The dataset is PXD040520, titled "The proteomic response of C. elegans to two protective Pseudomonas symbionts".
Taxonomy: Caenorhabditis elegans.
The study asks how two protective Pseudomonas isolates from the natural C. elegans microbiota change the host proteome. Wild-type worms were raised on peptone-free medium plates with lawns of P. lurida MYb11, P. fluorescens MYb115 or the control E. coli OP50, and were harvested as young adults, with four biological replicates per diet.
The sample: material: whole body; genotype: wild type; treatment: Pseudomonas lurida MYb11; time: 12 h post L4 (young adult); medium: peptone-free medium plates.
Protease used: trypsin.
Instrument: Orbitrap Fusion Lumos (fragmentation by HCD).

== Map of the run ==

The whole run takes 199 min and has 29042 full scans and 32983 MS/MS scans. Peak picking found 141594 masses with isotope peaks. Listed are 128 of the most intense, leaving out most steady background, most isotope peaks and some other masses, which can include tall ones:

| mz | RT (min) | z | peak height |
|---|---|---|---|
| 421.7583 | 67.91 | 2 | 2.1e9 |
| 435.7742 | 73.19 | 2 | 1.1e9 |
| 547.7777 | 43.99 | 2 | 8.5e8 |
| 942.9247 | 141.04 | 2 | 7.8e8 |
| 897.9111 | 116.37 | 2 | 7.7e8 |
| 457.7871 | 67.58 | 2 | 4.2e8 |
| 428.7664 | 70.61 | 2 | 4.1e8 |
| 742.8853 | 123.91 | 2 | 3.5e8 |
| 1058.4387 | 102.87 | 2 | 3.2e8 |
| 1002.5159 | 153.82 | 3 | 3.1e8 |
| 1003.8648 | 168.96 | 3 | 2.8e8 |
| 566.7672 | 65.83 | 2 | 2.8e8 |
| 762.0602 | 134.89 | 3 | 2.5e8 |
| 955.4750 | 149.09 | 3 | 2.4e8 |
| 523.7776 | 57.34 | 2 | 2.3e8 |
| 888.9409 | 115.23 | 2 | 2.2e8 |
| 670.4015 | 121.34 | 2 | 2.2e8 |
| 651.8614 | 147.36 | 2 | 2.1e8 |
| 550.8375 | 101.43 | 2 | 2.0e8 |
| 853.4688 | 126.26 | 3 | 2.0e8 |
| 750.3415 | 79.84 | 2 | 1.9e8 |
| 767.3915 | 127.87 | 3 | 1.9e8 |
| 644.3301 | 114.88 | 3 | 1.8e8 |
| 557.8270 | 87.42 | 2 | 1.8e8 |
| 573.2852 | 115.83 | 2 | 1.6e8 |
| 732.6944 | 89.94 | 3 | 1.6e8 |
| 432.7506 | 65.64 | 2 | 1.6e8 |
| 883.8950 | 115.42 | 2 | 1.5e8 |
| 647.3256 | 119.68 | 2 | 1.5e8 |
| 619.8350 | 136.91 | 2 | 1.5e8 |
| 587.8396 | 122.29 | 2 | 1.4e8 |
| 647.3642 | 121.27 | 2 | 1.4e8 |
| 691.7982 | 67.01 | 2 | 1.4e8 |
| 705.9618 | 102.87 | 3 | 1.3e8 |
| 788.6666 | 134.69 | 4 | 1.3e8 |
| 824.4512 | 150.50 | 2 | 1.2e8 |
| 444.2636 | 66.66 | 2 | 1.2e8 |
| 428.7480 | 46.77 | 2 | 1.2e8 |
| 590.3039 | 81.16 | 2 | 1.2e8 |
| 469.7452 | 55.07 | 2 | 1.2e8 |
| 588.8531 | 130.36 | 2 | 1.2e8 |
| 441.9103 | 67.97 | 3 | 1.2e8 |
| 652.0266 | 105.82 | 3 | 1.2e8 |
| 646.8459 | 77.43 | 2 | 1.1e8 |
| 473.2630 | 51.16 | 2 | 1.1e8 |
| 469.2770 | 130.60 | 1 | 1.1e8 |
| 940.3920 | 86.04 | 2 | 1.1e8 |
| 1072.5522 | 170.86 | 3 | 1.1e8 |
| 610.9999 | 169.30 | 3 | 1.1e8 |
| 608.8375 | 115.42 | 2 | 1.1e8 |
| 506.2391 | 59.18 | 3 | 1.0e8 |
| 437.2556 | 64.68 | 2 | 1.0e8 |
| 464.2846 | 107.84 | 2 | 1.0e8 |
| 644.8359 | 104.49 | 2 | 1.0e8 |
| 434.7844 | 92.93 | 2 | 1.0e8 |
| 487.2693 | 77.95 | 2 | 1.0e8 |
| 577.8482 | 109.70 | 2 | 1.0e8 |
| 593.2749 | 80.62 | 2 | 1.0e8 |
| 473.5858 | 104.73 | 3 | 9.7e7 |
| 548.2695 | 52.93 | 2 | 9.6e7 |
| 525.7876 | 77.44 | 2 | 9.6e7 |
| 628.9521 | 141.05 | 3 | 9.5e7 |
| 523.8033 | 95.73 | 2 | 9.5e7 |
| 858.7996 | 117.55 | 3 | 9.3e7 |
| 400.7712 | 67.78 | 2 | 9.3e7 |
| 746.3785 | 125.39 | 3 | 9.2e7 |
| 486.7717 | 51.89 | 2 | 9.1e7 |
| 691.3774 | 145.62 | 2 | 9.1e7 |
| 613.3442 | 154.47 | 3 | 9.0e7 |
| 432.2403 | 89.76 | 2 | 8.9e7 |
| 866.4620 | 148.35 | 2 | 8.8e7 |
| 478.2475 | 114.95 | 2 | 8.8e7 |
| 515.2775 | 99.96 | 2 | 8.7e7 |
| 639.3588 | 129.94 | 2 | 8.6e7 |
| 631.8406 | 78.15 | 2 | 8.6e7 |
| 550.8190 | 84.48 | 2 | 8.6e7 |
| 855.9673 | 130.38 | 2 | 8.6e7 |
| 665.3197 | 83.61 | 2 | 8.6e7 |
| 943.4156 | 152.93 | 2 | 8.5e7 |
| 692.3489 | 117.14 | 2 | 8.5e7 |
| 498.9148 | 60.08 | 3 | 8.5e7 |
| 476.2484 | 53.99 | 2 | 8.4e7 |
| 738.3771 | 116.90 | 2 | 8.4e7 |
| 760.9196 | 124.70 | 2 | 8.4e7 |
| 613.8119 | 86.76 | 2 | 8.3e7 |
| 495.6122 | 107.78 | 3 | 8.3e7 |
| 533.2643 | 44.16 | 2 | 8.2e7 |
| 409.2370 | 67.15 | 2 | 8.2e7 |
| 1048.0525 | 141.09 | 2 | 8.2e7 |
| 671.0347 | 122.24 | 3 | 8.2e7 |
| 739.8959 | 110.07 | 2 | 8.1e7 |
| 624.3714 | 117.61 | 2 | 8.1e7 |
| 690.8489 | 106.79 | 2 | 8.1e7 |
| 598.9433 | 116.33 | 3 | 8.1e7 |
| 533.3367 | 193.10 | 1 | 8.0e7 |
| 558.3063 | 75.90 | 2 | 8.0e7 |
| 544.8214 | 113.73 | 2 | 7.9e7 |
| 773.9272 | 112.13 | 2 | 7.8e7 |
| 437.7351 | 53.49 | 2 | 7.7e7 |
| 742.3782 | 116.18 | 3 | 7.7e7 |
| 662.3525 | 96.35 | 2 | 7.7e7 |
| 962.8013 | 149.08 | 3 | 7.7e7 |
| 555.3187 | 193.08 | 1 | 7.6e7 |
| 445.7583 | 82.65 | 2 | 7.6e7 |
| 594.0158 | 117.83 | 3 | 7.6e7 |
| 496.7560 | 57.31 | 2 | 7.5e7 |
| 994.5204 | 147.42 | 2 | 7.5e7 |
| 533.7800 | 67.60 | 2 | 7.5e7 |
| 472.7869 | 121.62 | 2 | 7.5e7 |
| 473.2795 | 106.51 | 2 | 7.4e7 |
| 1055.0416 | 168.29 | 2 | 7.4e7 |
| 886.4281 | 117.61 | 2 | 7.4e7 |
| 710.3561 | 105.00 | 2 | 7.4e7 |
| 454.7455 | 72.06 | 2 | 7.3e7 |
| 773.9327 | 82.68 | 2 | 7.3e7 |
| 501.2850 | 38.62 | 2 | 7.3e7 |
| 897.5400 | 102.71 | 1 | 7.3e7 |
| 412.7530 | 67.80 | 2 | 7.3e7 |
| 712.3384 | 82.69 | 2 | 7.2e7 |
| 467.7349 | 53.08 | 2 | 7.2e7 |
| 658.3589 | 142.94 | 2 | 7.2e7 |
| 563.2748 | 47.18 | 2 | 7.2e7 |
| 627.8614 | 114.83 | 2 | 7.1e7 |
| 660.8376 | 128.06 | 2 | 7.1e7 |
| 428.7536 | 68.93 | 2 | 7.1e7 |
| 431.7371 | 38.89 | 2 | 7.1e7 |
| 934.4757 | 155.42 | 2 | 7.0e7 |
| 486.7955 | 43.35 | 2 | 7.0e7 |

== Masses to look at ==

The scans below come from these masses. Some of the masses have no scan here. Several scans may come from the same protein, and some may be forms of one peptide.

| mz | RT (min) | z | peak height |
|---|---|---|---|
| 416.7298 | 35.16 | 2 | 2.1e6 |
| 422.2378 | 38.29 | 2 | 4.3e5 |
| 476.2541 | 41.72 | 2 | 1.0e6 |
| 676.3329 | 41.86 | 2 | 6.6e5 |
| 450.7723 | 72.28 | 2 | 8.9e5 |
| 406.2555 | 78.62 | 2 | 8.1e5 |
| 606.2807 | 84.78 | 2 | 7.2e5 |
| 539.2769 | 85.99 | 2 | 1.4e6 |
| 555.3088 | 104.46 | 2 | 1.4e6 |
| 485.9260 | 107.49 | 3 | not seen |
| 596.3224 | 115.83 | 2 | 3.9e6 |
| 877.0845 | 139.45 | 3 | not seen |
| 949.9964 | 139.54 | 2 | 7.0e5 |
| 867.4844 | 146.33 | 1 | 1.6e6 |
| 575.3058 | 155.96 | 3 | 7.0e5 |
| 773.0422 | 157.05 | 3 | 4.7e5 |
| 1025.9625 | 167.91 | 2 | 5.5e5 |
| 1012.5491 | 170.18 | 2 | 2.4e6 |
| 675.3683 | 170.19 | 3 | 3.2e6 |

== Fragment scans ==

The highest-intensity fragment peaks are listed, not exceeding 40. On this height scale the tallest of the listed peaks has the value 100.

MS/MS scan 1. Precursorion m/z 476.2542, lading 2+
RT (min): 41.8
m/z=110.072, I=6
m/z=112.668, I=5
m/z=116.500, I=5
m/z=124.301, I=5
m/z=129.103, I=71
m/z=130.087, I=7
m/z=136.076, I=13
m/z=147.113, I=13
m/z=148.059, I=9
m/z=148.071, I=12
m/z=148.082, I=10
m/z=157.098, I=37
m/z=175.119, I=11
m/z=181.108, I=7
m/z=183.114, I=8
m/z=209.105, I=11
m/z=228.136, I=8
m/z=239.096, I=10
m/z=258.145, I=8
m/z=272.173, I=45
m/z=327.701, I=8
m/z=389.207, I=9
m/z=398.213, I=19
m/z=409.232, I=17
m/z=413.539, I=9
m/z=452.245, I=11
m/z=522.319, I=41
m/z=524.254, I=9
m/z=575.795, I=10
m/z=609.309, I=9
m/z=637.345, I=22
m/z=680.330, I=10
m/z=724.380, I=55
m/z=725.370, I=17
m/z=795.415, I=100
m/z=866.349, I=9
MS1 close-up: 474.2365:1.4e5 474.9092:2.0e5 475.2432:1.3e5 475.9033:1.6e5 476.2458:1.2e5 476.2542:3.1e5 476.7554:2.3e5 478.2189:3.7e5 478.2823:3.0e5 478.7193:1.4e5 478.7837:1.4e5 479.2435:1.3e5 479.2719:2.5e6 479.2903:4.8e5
Assignment: GVASDLHPR (confidence 99%)
Protein: 2-hydroxyacyl-CoA lyase (hacl-1, Q17474)
Explained peaks:
m/z 110.072: imm H
m/z 129.103: a2
m/z 157.098: b2
m/z 175.119: y1
m/z 228.136: b3
m/z 258.145: internal-VAS
m/z 272.173: y2
m/z 389.207: y7-H2O++
m/z 398.213: y7++
m/z 409.232: y3
m/z 522.319: y4
m/z 637.345: y5
m/z 680.330: b7
m/z 724.380: y6
m/z 795.415: y7

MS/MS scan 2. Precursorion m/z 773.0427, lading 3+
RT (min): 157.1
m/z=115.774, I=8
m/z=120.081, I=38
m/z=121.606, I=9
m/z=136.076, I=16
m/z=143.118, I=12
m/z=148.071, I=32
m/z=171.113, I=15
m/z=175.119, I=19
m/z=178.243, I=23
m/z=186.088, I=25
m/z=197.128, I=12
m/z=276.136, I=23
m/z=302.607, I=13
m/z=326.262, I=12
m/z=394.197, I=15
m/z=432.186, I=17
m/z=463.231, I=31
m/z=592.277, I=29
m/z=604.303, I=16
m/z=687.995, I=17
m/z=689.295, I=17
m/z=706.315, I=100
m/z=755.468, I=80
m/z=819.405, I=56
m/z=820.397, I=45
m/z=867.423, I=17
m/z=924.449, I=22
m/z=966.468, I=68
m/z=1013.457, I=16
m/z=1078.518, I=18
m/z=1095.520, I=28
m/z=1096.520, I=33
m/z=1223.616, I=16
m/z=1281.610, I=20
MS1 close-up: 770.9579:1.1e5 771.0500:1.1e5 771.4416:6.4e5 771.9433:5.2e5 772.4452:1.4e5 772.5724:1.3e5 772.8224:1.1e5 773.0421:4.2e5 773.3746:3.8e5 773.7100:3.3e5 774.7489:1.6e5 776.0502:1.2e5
Assignment: VAFQYLSDIGQEFLNENSSR (confidence 90%)
Protein: Vesicle-trafficking protein SEC22b (sec-22, Q94241)
Explained peaks:
m/z 120.081: imm F
m/z 136.076: imm Y
m/z 143.118: a2
m/z 171.113: b2
m/z 175.119: y1
m/z 186.088: internal-GQ
m/z 276.136: internal-FQ
m/z 463.231: y4
m/z 592.277: y5
m/z 689.295: y6-NH3
m/z 706.315: y6
m/z 819.405: y7
m/z 924.449: b8
m/z 966.468: y8
m/z 1095.520: y9
m/z 1096.520: y9 iso1

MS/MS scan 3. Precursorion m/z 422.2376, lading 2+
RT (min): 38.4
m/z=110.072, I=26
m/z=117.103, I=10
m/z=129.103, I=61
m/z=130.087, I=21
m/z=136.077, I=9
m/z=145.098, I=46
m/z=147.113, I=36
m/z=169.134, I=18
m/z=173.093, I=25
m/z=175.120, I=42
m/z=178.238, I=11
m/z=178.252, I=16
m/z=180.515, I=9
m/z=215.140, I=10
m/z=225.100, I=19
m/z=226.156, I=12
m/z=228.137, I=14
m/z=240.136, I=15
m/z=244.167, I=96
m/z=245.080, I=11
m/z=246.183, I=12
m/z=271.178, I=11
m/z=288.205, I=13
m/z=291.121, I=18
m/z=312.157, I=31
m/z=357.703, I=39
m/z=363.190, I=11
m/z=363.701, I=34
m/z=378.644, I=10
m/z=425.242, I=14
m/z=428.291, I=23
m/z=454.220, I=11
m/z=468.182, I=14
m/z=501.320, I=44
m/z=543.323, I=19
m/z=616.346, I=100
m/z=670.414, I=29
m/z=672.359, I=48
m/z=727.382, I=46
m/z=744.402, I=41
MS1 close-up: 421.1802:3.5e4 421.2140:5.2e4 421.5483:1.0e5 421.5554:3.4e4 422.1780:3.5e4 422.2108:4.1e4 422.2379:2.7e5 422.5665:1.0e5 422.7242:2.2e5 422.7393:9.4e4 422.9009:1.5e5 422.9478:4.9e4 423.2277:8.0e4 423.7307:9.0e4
Assignment: VQDNVIR (confidence 98%)
Protein: Peroxisomal Membrane Protein related (pmp-2, Q18598)
Explained peaks:
m/z 175.120: y1
m/z 228.137: b2
m/z 271.178: y2-NH3
m/z 288.205: y2
m/z 363.701: y6-H2O++
m/z 501.320: y4
m/z 616.346: y5
m/z 727.382: y6-NH3
m/z 744.402: y6

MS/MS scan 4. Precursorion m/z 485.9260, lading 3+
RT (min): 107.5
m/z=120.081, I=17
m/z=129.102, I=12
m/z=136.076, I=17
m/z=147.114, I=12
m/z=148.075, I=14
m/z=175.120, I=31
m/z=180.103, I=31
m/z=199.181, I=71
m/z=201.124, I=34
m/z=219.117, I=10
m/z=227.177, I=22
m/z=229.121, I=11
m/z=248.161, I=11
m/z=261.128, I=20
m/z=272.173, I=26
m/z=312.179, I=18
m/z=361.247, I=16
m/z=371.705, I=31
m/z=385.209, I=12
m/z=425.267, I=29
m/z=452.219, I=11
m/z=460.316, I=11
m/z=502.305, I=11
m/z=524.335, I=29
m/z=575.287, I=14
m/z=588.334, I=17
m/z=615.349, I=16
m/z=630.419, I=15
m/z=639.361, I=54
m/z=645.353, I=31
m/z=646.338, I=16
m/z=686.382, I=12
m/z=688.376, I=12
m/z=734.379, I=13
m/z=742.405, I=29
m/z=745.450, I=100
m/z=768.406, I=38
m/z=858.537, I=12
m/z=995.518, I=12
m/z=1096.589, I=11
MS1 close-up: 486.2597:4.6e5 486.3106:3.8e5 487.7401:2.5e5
Assignment: IM(ox)VTNIEDVIHR (confidence 99%)
Protein: Vesicle-trafficking protein SEC22b (sec-22, Q94241)
Explained peaks:
m/z 175.120: y1
m/z 261.128: b2
m/z 312.179: y2
m/z 425.267: y3
m/z 524.335: y4
m/z 575.287: b5
m/z 639.361: y5
m/z 688.376: b6
m/z 768.406: y6
m/z 995.518: y8
m/z 1096.589: y9

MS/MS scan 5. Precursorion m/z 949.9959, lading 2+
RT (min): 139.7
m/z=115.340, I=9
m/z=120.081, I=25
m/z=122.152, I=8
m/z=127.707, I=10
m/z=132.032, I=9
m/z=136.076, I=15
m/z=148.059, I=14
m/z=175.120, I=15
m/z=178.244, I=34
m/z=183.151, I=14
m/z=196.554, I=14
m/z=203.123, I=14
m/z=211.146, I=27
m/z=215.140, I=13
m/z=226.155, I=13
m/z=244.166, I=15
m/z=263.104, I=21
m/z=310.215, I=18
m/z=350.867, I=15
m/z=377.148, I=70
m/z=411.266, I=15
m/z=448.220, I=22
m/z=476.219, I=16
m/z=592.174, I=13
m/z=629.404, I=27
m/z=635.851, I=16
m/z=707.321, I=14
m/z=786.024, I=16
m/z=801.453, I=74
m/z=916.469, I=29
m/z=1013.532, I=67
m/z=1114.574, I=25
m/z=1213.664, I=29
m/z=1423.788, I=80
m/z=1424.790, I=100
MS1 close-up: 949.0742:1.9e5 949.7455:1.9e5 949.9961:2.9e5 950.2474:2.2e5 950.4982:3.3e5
Assignment: FDNVPLVTPN(deam)GDVLIER (confidence 99%)
Protein: Peroxisomal Membrane Protein related (pmp-2, Q18598)
Explained peaks:
m/z 120.081: imm F
m/z 175.120: y1
m/z 183.151: internal-PL-CO
m/z 211.146: internal-PL
m/z 263.104: b2
m/z 310.215: internal-VPL
m/z 377.148: b3
m/z 411.266: internal-PLVT
m/z 448.220: a4
m/z 476.219: b4
m/z 629.404: y5
m/z 801.453: y7
m/z 916.469: y8
m/z 1013.532: y9
m/z 1114.574: y10
m/z 1213.664: y11
m/z 1423.788: y13
m/z 1424.790: y13 iso1

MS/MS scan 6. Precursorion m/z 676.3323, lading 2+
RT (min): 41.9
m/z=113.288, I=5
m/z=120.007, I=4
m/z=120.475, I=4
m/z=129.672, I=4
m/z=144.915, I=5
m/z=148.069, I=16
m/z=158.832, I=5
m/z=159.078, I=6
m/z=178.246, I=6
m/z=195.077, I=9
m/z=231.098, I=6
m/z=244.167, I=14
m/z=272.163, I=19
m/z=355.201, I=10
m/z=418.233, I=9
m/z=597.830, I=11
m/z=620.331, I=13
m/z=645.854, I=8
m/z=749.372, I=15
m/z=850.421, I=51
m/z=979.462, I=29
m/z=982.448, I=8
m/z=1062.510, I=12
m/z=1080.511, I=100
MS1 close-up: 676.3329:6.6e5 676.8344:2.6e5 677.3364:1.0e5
Assignment: TGITETETTSSPK (confidence 99%)
Protein: Thioredoxin domain-containing protein (sco-1, Q17557)
Explained peaks:
m/z 159.078: b2
m/z 231.098: internal-TE
m/z 244.167: y2
m/z 272.163: b3
m/z 355.201: b4-H2O
m/z 418.233: y4
m/z 620.331: y6
m/z 749.372: y7
m/z 850.421: y8
m/z 979.462: y9
m/z 1062.510: y10-H2O
m/z 1080.511: y10

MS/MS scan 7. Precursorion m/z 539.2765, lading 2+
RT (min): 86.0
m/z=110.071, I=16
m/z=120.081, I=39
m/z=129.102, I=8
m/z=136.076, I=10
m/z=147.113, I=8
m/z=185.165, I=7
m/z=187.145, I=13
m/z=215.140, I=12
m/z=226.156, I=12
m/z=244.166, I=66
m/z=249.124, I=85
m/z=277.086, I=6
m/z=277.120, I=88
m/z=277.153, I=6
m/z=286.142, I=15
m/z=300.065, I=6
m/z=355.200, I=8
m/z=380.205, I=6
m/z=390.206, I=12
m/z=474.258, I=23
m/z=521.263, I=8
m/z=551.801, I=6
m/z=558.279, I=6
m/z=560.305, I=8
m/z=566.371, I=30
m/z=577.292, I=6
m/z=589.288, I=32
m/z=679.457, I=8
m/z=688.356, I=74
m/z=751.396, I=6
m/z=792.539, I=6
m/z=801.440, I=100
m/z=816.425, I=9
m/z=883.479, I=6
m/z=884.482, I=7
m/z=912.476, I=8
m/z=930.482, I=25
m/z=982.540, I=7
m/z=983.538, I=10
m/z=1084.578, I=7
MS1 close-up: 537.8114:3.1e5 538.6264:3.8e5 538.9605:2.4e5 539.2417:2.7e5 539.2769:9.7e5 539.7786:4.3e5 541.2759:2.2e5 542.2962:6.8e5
Assignment: FEIVDTEPK (confidence 99%)
Protein: N-alpha-acetyltransferase daf-31 (daf-31, O61219)
Explained peaks:
m/z 120.081: imm F
m/z 129.102: y1-H2O
m/z 147.113: y1
m/z 226.156: y2-H2O
m/z 244.166: y2
m/z 249.124: a2
m/z 277.120: b2
m/z 286.142: y5-H2O++
m/z 355.200: y3-H2O
m/z 390.206: b3
m/z 474.258: y4
m/z 589.288: y5
m/z 688.356: y6
m/z 801.440: y7
m/z 912.476: y8-H2O
m/z 930.482: y8

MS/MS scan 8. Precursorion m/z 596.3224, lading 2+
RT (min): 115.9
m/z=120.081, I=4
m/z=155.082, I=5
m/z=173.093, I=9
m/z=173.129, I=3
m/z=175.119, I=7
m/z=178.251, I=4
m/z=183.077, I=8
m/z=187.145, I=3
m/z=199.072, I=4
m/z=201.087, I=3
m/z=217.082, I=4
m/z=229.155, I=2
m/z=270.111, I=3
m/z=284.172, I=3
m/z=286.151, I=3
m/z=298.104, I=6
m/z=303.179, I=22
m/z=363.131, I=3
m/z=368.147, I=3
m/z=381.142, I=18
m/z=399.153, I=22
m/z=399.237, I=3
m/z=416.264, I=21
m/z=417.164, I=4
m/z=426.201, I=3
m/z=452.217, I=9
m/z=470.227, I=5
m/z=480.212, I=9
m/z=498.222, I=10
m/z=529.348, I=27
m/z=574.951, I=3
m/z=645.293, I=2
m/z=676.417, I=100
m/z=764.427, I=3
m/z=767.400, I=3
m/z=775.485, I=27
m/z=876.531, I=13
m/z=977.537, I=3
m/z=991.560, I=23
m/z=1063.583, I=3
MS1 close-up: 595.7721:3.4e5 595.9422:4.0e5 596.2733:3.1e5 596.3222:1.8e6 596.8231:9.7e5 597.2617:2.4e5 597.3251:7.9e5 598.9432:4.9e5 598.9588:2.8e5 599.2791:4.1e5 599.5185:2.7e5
Assignment: EADTVFLIGAR (confidence 99%)
Protein: 2-hydroxyacyl-CoA lyase (hacl-1, Q17474)
Explained peaks:
m/z 120.081: imm F
m/z 173.093: a2
m/z 175.119: y1
m/z 183.077: b2-H2O
m/z 199.072: internal-DT-H2O
m/z 201.087: b2
m/z 217.082: internal-DT
m/z 286.151: y3-NH3
m/z 298.104: b3-H2O
m/z 303.179: y3
m/z 399.153: b4-H2O
m/z 399.237: y4-NH3
m/z 416.264: y4
m/z 417.164: b4
m/z 498.222: b5-H2O
m/z 529.348: y5
m/z 645.293: b6-H2O
m/z 676.417: y6
m/z 775.485: y7
m/z 876.531: y8
m/z 991.560: y9

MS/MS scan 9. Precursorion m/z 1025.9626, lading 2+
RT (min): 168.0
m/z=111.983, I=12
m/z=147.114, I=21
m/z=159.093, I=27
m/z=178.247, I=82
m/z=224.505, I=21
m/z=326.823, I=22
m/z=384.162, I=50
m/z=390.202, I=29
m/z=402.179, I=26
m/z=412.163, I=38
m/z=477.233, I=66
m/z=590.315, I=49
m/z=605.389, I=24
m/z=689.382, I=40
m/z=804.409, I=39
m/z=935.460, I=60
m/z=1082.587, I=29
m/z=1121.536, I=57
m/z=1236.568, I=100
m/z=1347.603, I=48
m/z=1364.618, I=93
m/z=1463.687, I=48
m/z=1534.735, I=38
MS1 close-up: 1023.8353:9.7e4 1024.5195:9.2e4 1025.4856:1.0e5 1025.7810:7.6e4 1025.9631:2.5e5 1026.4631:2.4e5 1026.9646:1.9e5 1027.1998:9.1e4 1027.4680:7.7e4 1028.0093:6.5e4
Assignment: EGGWSAVQDWMDVLSGGEK (confidence 99%)
Protein: Peroxisomal Membrane Protein related (pmp-2, Q18598)
Explained peaks:
m/z 147.114: y1
m/z 159.093: imm W
m/z 390.202: y4
m/z 402.179: internal-GWSA
m/z 412.163: b4-H2O
m/z 477.233: y5
m/z 590.315: y6
m/z 689.382: y7
m/z 804.409: y8
m/z 935.460: y9
m/z 1121.536: y10
m/z 1236.568: y11
m/z 1347.603: y12-NH3
m/z 1364.618: y12
m/z 1463.687: y13
m/z 1534.735: y14

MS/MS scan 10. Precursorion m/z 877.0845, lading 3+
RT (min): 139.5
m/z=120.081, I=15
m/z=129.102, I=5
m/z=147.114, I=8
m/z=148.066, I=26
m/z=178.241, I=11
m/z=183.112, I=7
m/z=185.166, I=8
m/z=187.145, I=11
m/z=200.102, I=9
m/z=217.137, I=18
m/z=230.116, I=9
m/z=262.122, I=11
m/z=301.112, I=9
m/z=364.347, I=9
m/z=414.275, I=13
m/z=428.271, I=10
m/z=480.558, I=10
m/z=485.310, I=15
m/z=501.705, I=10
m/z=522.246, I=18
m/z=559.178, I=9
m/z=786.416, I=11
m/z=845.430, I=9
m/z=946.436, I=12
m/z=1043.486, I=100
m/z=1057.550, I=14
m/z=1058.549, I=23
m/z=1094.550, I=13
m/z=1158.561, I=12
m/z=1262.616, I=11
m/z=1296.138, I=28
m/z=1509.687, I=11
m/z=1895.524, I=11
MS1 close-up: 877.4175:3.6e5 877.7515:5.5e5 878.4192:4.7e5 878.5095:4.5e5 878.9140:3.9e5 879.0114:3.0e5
Assignment: AAGATWDPTNQVFNIPC(cam)DADAGPIK (confidence 90%)
Protein: Peptidase A1 domain-containing protein (asp-13, Q22972)
Explained peaks:
m/z 120.081: imm F
m/z 129.102: y1-H2O
m/z 147.114: y1
m/z 200.102: b3
m/z 230.116: internal-GAT
m/z 414.275: y4
m/z 485.310: y5
m/z 522.246: y10++
m/z 946.436: y9
m/z 1043.486: y10

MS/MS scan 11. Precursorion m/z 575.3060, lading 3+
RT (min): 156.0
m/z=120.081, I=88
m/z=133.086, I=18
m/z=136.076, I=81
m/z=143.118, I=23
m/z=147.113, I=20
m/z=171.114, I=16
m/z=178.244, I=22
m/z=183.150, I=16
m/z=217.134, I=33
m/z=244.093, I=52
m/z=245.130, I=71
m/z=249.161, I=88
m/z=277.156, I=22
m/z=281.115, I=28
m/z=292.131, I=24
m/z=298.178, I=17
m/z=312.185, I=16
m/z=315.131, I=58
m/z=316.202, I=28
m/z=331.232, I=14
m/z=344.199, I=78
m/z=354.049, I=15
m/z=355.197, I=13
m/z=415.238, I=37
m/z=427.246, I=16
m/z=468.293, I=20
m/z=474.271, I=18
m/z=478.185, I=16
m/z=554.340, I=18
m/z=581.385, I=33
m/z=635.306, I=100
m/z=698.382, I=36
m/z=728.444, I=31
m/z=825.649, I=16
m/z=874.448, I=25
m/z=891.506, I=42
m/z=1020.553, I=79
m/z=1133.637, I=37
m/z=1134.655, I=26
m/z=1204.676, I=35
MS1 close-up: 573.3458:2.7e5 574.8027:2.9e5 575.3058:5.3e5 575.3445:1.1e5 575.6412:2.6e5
Assignment: LYDQAIEYFLHAIK (confidence 99%)
Protein: vesicle-fusing ATPase (vps-4, Q9BL83)
Explained peaks:
m/z 120.081: imm F
m/z 136.076: imm Y
m/z 147.113: y1
m/z 244.093: internal-DQ
m/z 249.161: a2
m/z 277.156: b2
m/z 315.131: internal-DQA
m/z 331.232: y3
m/z 468.293: y4
m/z 581.385: y5
m/z 728.444: y6
m/z 891.506: y7
m/z 1020.553: y8
m/z 1133.637: y9
m/z 1204.676: y10

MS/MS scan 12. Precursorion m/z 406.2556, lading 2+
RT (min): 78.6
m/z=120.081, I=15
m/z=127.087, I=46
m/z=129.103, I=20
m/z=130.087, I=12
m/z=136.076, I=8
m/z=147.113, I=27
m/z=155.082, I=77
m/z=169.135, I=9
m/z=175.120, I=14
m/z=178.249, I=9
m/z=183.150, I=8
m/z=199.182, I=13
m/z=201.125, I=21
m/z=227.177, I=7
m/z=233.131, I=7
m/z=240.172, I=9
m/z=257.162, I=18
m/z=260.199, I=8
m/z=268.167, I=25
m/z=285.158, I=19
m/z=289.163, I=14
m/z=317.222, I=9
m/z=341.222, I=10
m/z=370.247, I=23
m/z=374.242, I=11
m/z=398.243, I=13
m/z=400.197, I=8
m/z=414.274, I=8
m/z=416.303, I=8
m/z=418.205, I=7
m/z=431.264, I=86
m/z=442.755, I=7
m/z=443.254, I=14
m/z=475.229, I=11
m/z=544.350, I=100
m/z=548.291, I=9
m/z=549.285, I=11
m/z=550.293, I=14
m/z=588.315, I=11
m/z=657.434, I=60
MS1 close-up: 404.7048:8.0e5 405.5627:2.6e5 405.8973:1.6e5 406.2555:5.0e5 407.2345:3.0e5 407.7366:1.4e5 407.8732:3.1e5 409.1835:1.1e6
Assignment: GPLLGGGIK (confidence 99%)
Protein: Translation machinery-associated protein 7 homolog (F49C12.11, Q20588)
Explained peaks:
m/z 127.087: a2
m/z 129.103: y1-H2O
m/z 130.087: y1-NH3
m/z 147.113: y1
m/z 155.082: b2
m/z 199.182: internal-LL-CO
m/z 227.177: internal-LL
m/z 240.172: a3
m/z 260.199: y2
m/z 268.167: b3
m/z 285.158: internal-LGGG
m/z 317.222: y3
m/z 341.222: internal-LLGG
m/z 374.242: y4
m/z 431.264: y5
m/z 544.350: y6
m/z 657.434: y7

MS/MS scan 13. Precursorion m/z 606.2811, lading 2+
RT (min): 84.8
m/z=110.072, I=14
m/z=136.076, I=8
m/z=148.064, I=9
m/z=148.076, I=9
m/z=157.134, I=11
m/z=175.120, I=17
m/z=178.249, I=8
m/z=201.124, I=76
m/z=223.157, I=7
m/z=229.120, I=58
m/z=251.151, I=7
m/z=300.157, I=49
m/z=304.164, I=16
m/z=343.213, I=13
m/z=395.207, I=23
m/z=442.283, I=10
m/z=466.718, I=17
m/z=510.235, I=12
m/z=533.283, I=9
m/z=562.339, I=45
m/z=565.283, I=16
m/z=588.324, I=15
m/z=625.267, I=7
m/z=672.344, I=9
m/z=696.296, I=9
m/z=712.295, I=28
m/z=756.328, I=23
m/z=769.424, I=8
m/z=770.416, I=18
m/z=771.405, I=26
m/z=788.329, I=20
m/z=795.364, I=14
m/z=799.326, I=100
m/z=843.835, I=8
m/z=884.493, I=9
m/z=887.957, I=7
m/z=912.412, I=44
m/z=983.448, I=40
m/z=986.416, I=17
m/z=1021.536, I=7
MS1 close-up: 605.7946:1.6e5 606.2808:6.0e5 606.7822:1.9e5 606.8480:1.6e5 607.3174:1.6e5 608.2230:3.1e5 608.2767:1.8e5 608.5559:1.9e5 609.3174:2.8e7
Assignment: DLALSSDDYGR (confidence 99%)
Protein: Spectrin alpha chain (spc-1, Q21408)
Explained peaks:
m/z 136.076: imm Y
m/z 175.120: y1
m/z 201.124: a2
m/z 229.120: b2
m/z 300.157: b3
m/z 395.207: y3
m/z 510.235: y4
m/z 625.267: y5
m/z 712.295: y6
m/z 799.326: y7
m/z 912.412: y8
m/z 983.448: y9

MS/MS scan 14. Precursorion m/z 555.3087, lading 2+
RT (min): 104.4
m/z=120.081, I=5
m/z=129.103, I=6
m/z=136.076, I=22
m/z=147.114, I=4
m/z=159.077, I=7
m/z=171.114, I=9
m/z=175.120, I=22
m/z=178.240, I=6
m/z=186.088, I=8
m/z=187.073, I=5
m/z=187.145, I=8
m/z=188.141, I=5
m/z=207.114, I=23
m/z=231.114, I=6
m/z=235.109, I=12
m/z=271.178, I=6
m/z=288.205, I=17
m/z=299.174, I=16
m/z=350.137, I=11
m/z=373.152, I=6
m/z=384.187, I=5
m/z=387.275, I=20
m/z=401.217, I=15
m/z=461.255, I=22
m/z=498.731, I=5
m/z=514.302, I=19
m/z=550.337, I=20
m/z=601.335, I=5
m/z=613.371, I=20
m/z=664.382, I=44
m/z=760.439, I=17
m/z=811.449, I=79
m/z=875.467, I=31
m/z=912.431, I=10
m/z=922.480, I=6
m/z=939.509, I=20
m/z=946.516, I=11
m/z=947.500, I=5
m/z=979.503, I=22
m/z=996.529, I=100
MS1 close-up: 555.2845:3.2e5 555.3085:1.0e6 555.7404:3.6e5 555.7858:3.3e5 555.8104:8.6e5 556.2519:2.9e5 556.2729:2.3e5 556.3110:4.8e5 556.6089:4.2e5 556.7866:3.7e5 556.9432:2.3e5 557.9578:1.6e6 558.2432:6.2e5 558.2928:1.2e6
Assignment: IGQFNYVIR (confidence 99%)
Protein: Peptidase A1 domain-containing protein (asp-13, Q22972)
Explained peaks:
m/z 120.081: imm F
m/z 136.076: imm Y
m/z 171.114: b2
m/z 175.120: y1
m/z 186.088: internal-GQ
m/z 271.178: a3
m/z 288.205: y2
m/z 299.174: b3
m/z 387.275: y3
m/z 550.337: y4
m/z 664.382: y5
m/z 811.449: y6
m/z 922.480: y7-NH3
m/z 939.509: y7
m/z 979.503: y8-NH3
m/z 996.529: y8
Likely interfering peptide: YADFVIPER, charge 2, m/z 555.29; its peaks: b2 235.109, b3 350.137, y3 401.217, y4 514.302, y5 613.371, y6 760.439, y7 875.467

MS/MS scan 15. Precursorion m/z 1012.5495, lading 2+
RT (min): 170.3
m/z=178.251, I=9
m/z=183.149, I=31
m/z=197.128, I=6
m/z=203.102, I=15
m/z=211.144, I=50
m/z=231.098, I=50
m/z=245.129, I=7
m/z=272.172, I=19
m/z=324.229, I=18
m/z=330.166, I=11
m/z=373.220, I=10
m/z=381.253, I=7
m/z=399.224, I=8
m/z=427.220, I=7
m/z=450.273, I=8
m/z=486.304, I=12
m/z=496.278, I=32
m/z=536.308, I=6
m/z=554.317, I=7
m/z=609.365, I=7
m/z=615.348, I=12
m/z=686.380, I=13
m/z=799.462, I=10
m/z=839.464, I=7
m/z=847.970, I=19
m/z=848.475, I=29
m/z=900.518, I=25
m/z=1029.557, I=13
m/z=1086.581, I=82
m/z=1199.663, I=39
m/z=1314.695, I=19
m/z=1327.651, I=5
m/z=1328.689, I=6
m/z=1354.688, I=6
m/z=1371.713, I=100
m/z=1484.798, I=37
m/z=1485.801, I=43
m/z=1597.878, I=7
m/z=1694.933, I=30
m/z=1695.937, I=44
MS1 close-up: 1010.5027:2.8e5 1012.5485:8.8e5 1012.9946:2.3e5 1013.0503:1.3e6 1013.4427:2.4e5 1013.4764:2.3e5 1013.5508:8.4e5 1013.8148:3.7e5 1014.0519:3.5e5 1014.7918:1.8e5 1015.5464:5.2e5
Assignment: TEVPLLGDIGETLAELTPR (confidence 99%)
Protein: 2-hydroxyacyl-CoA lyase (hacl-1, Q17474)
Explained peaks:
m/z 183.149: internal-PL-CO
m/z 197.128: internal-VP
m/z 203.102: a2
m/z 211.144: internal-PL
m/z 231.098: b2
m/z 272.172: y2
m/z 324.229: internal-PLL
m/z 330.166: b3
m/z 373.220: y3
m/z 381.253: internal-PLLG
m/z 399.224: a4
m/z 427.220: b4
m/z 486.304: y4
m/z 496.278: internal-PLLGD
m/z 609.365: internal-PLLGDI
m/z 615.348: y5
m/z 686.380: y6
m/z 799.462: y7
m/z 839.464: y16-NH3++
m/z 847.970: y16++
m/z 848.475: y16++ iso1
m/z 900.518: y8
m/z 1029.557: y9
m/z 1086.581: y10
m/z 1199.663: y11
m/z 1314.695: y12
m/z 1354.688: y13-NH3
m/z 1371.713: y13
m/z 1484.798: y14
m/z 1485.801: y14 iso1
m/z 1597.878: y15
m/z 1694.933: y16
m/z 1695.937: y16 iso1

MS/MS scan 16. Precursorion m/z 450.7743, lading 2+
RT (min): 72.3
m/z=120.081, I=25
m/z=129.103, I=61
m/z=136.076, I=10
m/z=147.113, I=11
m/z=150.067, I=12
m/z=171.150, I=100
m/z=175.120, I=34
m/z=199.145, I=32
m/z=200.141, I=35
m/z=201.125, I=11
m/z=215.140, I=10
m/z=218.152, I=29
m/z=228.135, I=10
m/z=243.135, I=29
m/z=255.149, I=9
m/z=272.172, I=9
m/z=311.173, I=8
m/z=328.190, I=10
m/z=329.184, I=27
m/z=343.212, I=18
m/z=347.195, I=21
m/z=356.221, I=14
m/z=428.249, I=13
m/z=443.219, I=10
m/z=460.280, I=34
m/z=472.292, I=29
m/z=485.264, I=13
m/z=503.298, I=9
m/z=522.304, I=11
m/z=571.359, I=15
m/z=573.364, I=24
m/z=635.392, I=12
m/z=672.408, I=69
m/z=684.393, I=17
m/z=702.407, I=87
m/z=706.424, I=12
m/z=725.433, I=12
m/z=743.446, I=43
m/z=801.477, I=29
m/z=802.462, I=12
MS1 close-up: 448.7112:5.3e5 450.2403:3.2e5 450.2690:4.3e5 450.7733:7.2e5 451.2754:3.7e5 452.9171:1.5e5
Assignment: VVEIIEAK (confidence 99%)
Protein: Thioredoxin domain-containing protein (sco-1, Q17557)
Explained peaks:
m/z 129.103: y1-H2O
m/z 147.113: y1
m/z 171.150: a2
m/z 199.145: b2
m/z 200.141: y2-H2O
m/z 201.125: y2-NH3
m/z 215.140: internal-EI-CO
m/z 218.152: y2
m/z 243.135: internal-EI
m/z 328.190: b3
m/z 329.184: y3-H2O
m/z 347.195: y3
m/z 356.221: internal-EII
m/z 460.280: y4
m/z 485.264: internal-EIIE
m/z 573.364: y5
m/z 684.393: y6-H2O
m/z 702.407: y6
m/z 801.477: y7

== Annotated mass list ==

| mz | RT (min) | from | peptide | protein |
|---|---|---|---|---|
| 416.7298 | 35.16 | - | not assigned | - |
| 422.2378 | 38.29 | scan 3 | VQDNVIR | pmp-2 |
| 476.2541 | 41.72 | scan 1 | GVASDLHPR | hacl-1 |
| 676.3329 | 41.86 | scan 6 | TGITETETTSSPK | sco-1 |
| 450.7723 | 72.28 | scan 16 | VVEIIEAK | sco-1 |
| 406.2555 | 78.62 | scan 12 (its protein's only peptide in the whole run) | GPLLGGGIK | F49C12.11 (rests on one peptide) |
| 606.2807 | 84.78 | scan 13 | DLALSSDDYGR | spc-1 |
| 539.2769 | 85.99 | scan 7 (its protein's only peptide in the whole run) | FEIVDTEPK | daf-31 (rests on one peptide) |
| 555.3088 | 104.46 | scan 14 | IGQFNYVIR | asp-13 |
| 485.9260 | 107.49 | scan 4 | IM(ox)VTNIEDVIHR | sec-22 |
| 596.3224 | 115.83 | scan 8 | EADTVFLIGAR | hacl-1 |
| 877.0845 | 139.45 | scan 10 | AAGATWDPTNQVFNIPC(cam)DADAGPIK | asp-13 |
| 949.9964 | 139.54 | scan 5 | FDNVPLVTPN(deam)GDVLIER | pmp-2 |
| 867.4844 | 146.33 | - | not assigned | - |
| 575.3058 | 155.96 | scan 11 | LYDQAIEYFLHAIK | vps-4 |
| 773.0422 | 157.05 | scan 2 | VAFQYLSDIGQEFLNENSSR | sec-22 |
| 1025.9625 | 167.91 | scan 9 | EGGWSAVQDWMDVLSGGEK | pmp-2 |
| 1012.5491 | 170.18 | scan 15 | TEVPLLGDIGETLAELTPR | hacl-1 |
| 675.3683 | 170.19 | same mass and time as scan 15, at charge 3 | TEVPLLGDIGETLAELTPR | hacl-1 |

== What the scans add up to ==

- Scans 1, 8 and 15: 3 peptides of 2-hydroxyacyl-CoA lyase (hacl-1, Q17474). These scans cover residues 311-319, 331-341 and 376-394 of its 634 residues.
- Scans 2 and 4: 2 peptides of Vesicle-trafficking protein SEC22b (sec-22, Q94241). These scans cover residues 83-102 and 147-158 of its 214 residues.
- Scans 3, 5 and 9: 3 peptides of Peroxisomal Membrane Protein related (pmp-2, Q18598). These scans cover residues 437-460 and 560-578 of its 661 residues.
- Scans 6 and 16: 2 peptides of Thioredoxin domain-containing protein (sco-1, Q17557). These scans cover residues 56-68 and 184-191 of its 312 residues.
- Scans 10 and 14: 2 peptides of Peptidase A1 domain-containing protein (asp-13, Q22972). These scans cover residues 297-321 and 324-332 of its 389 residues.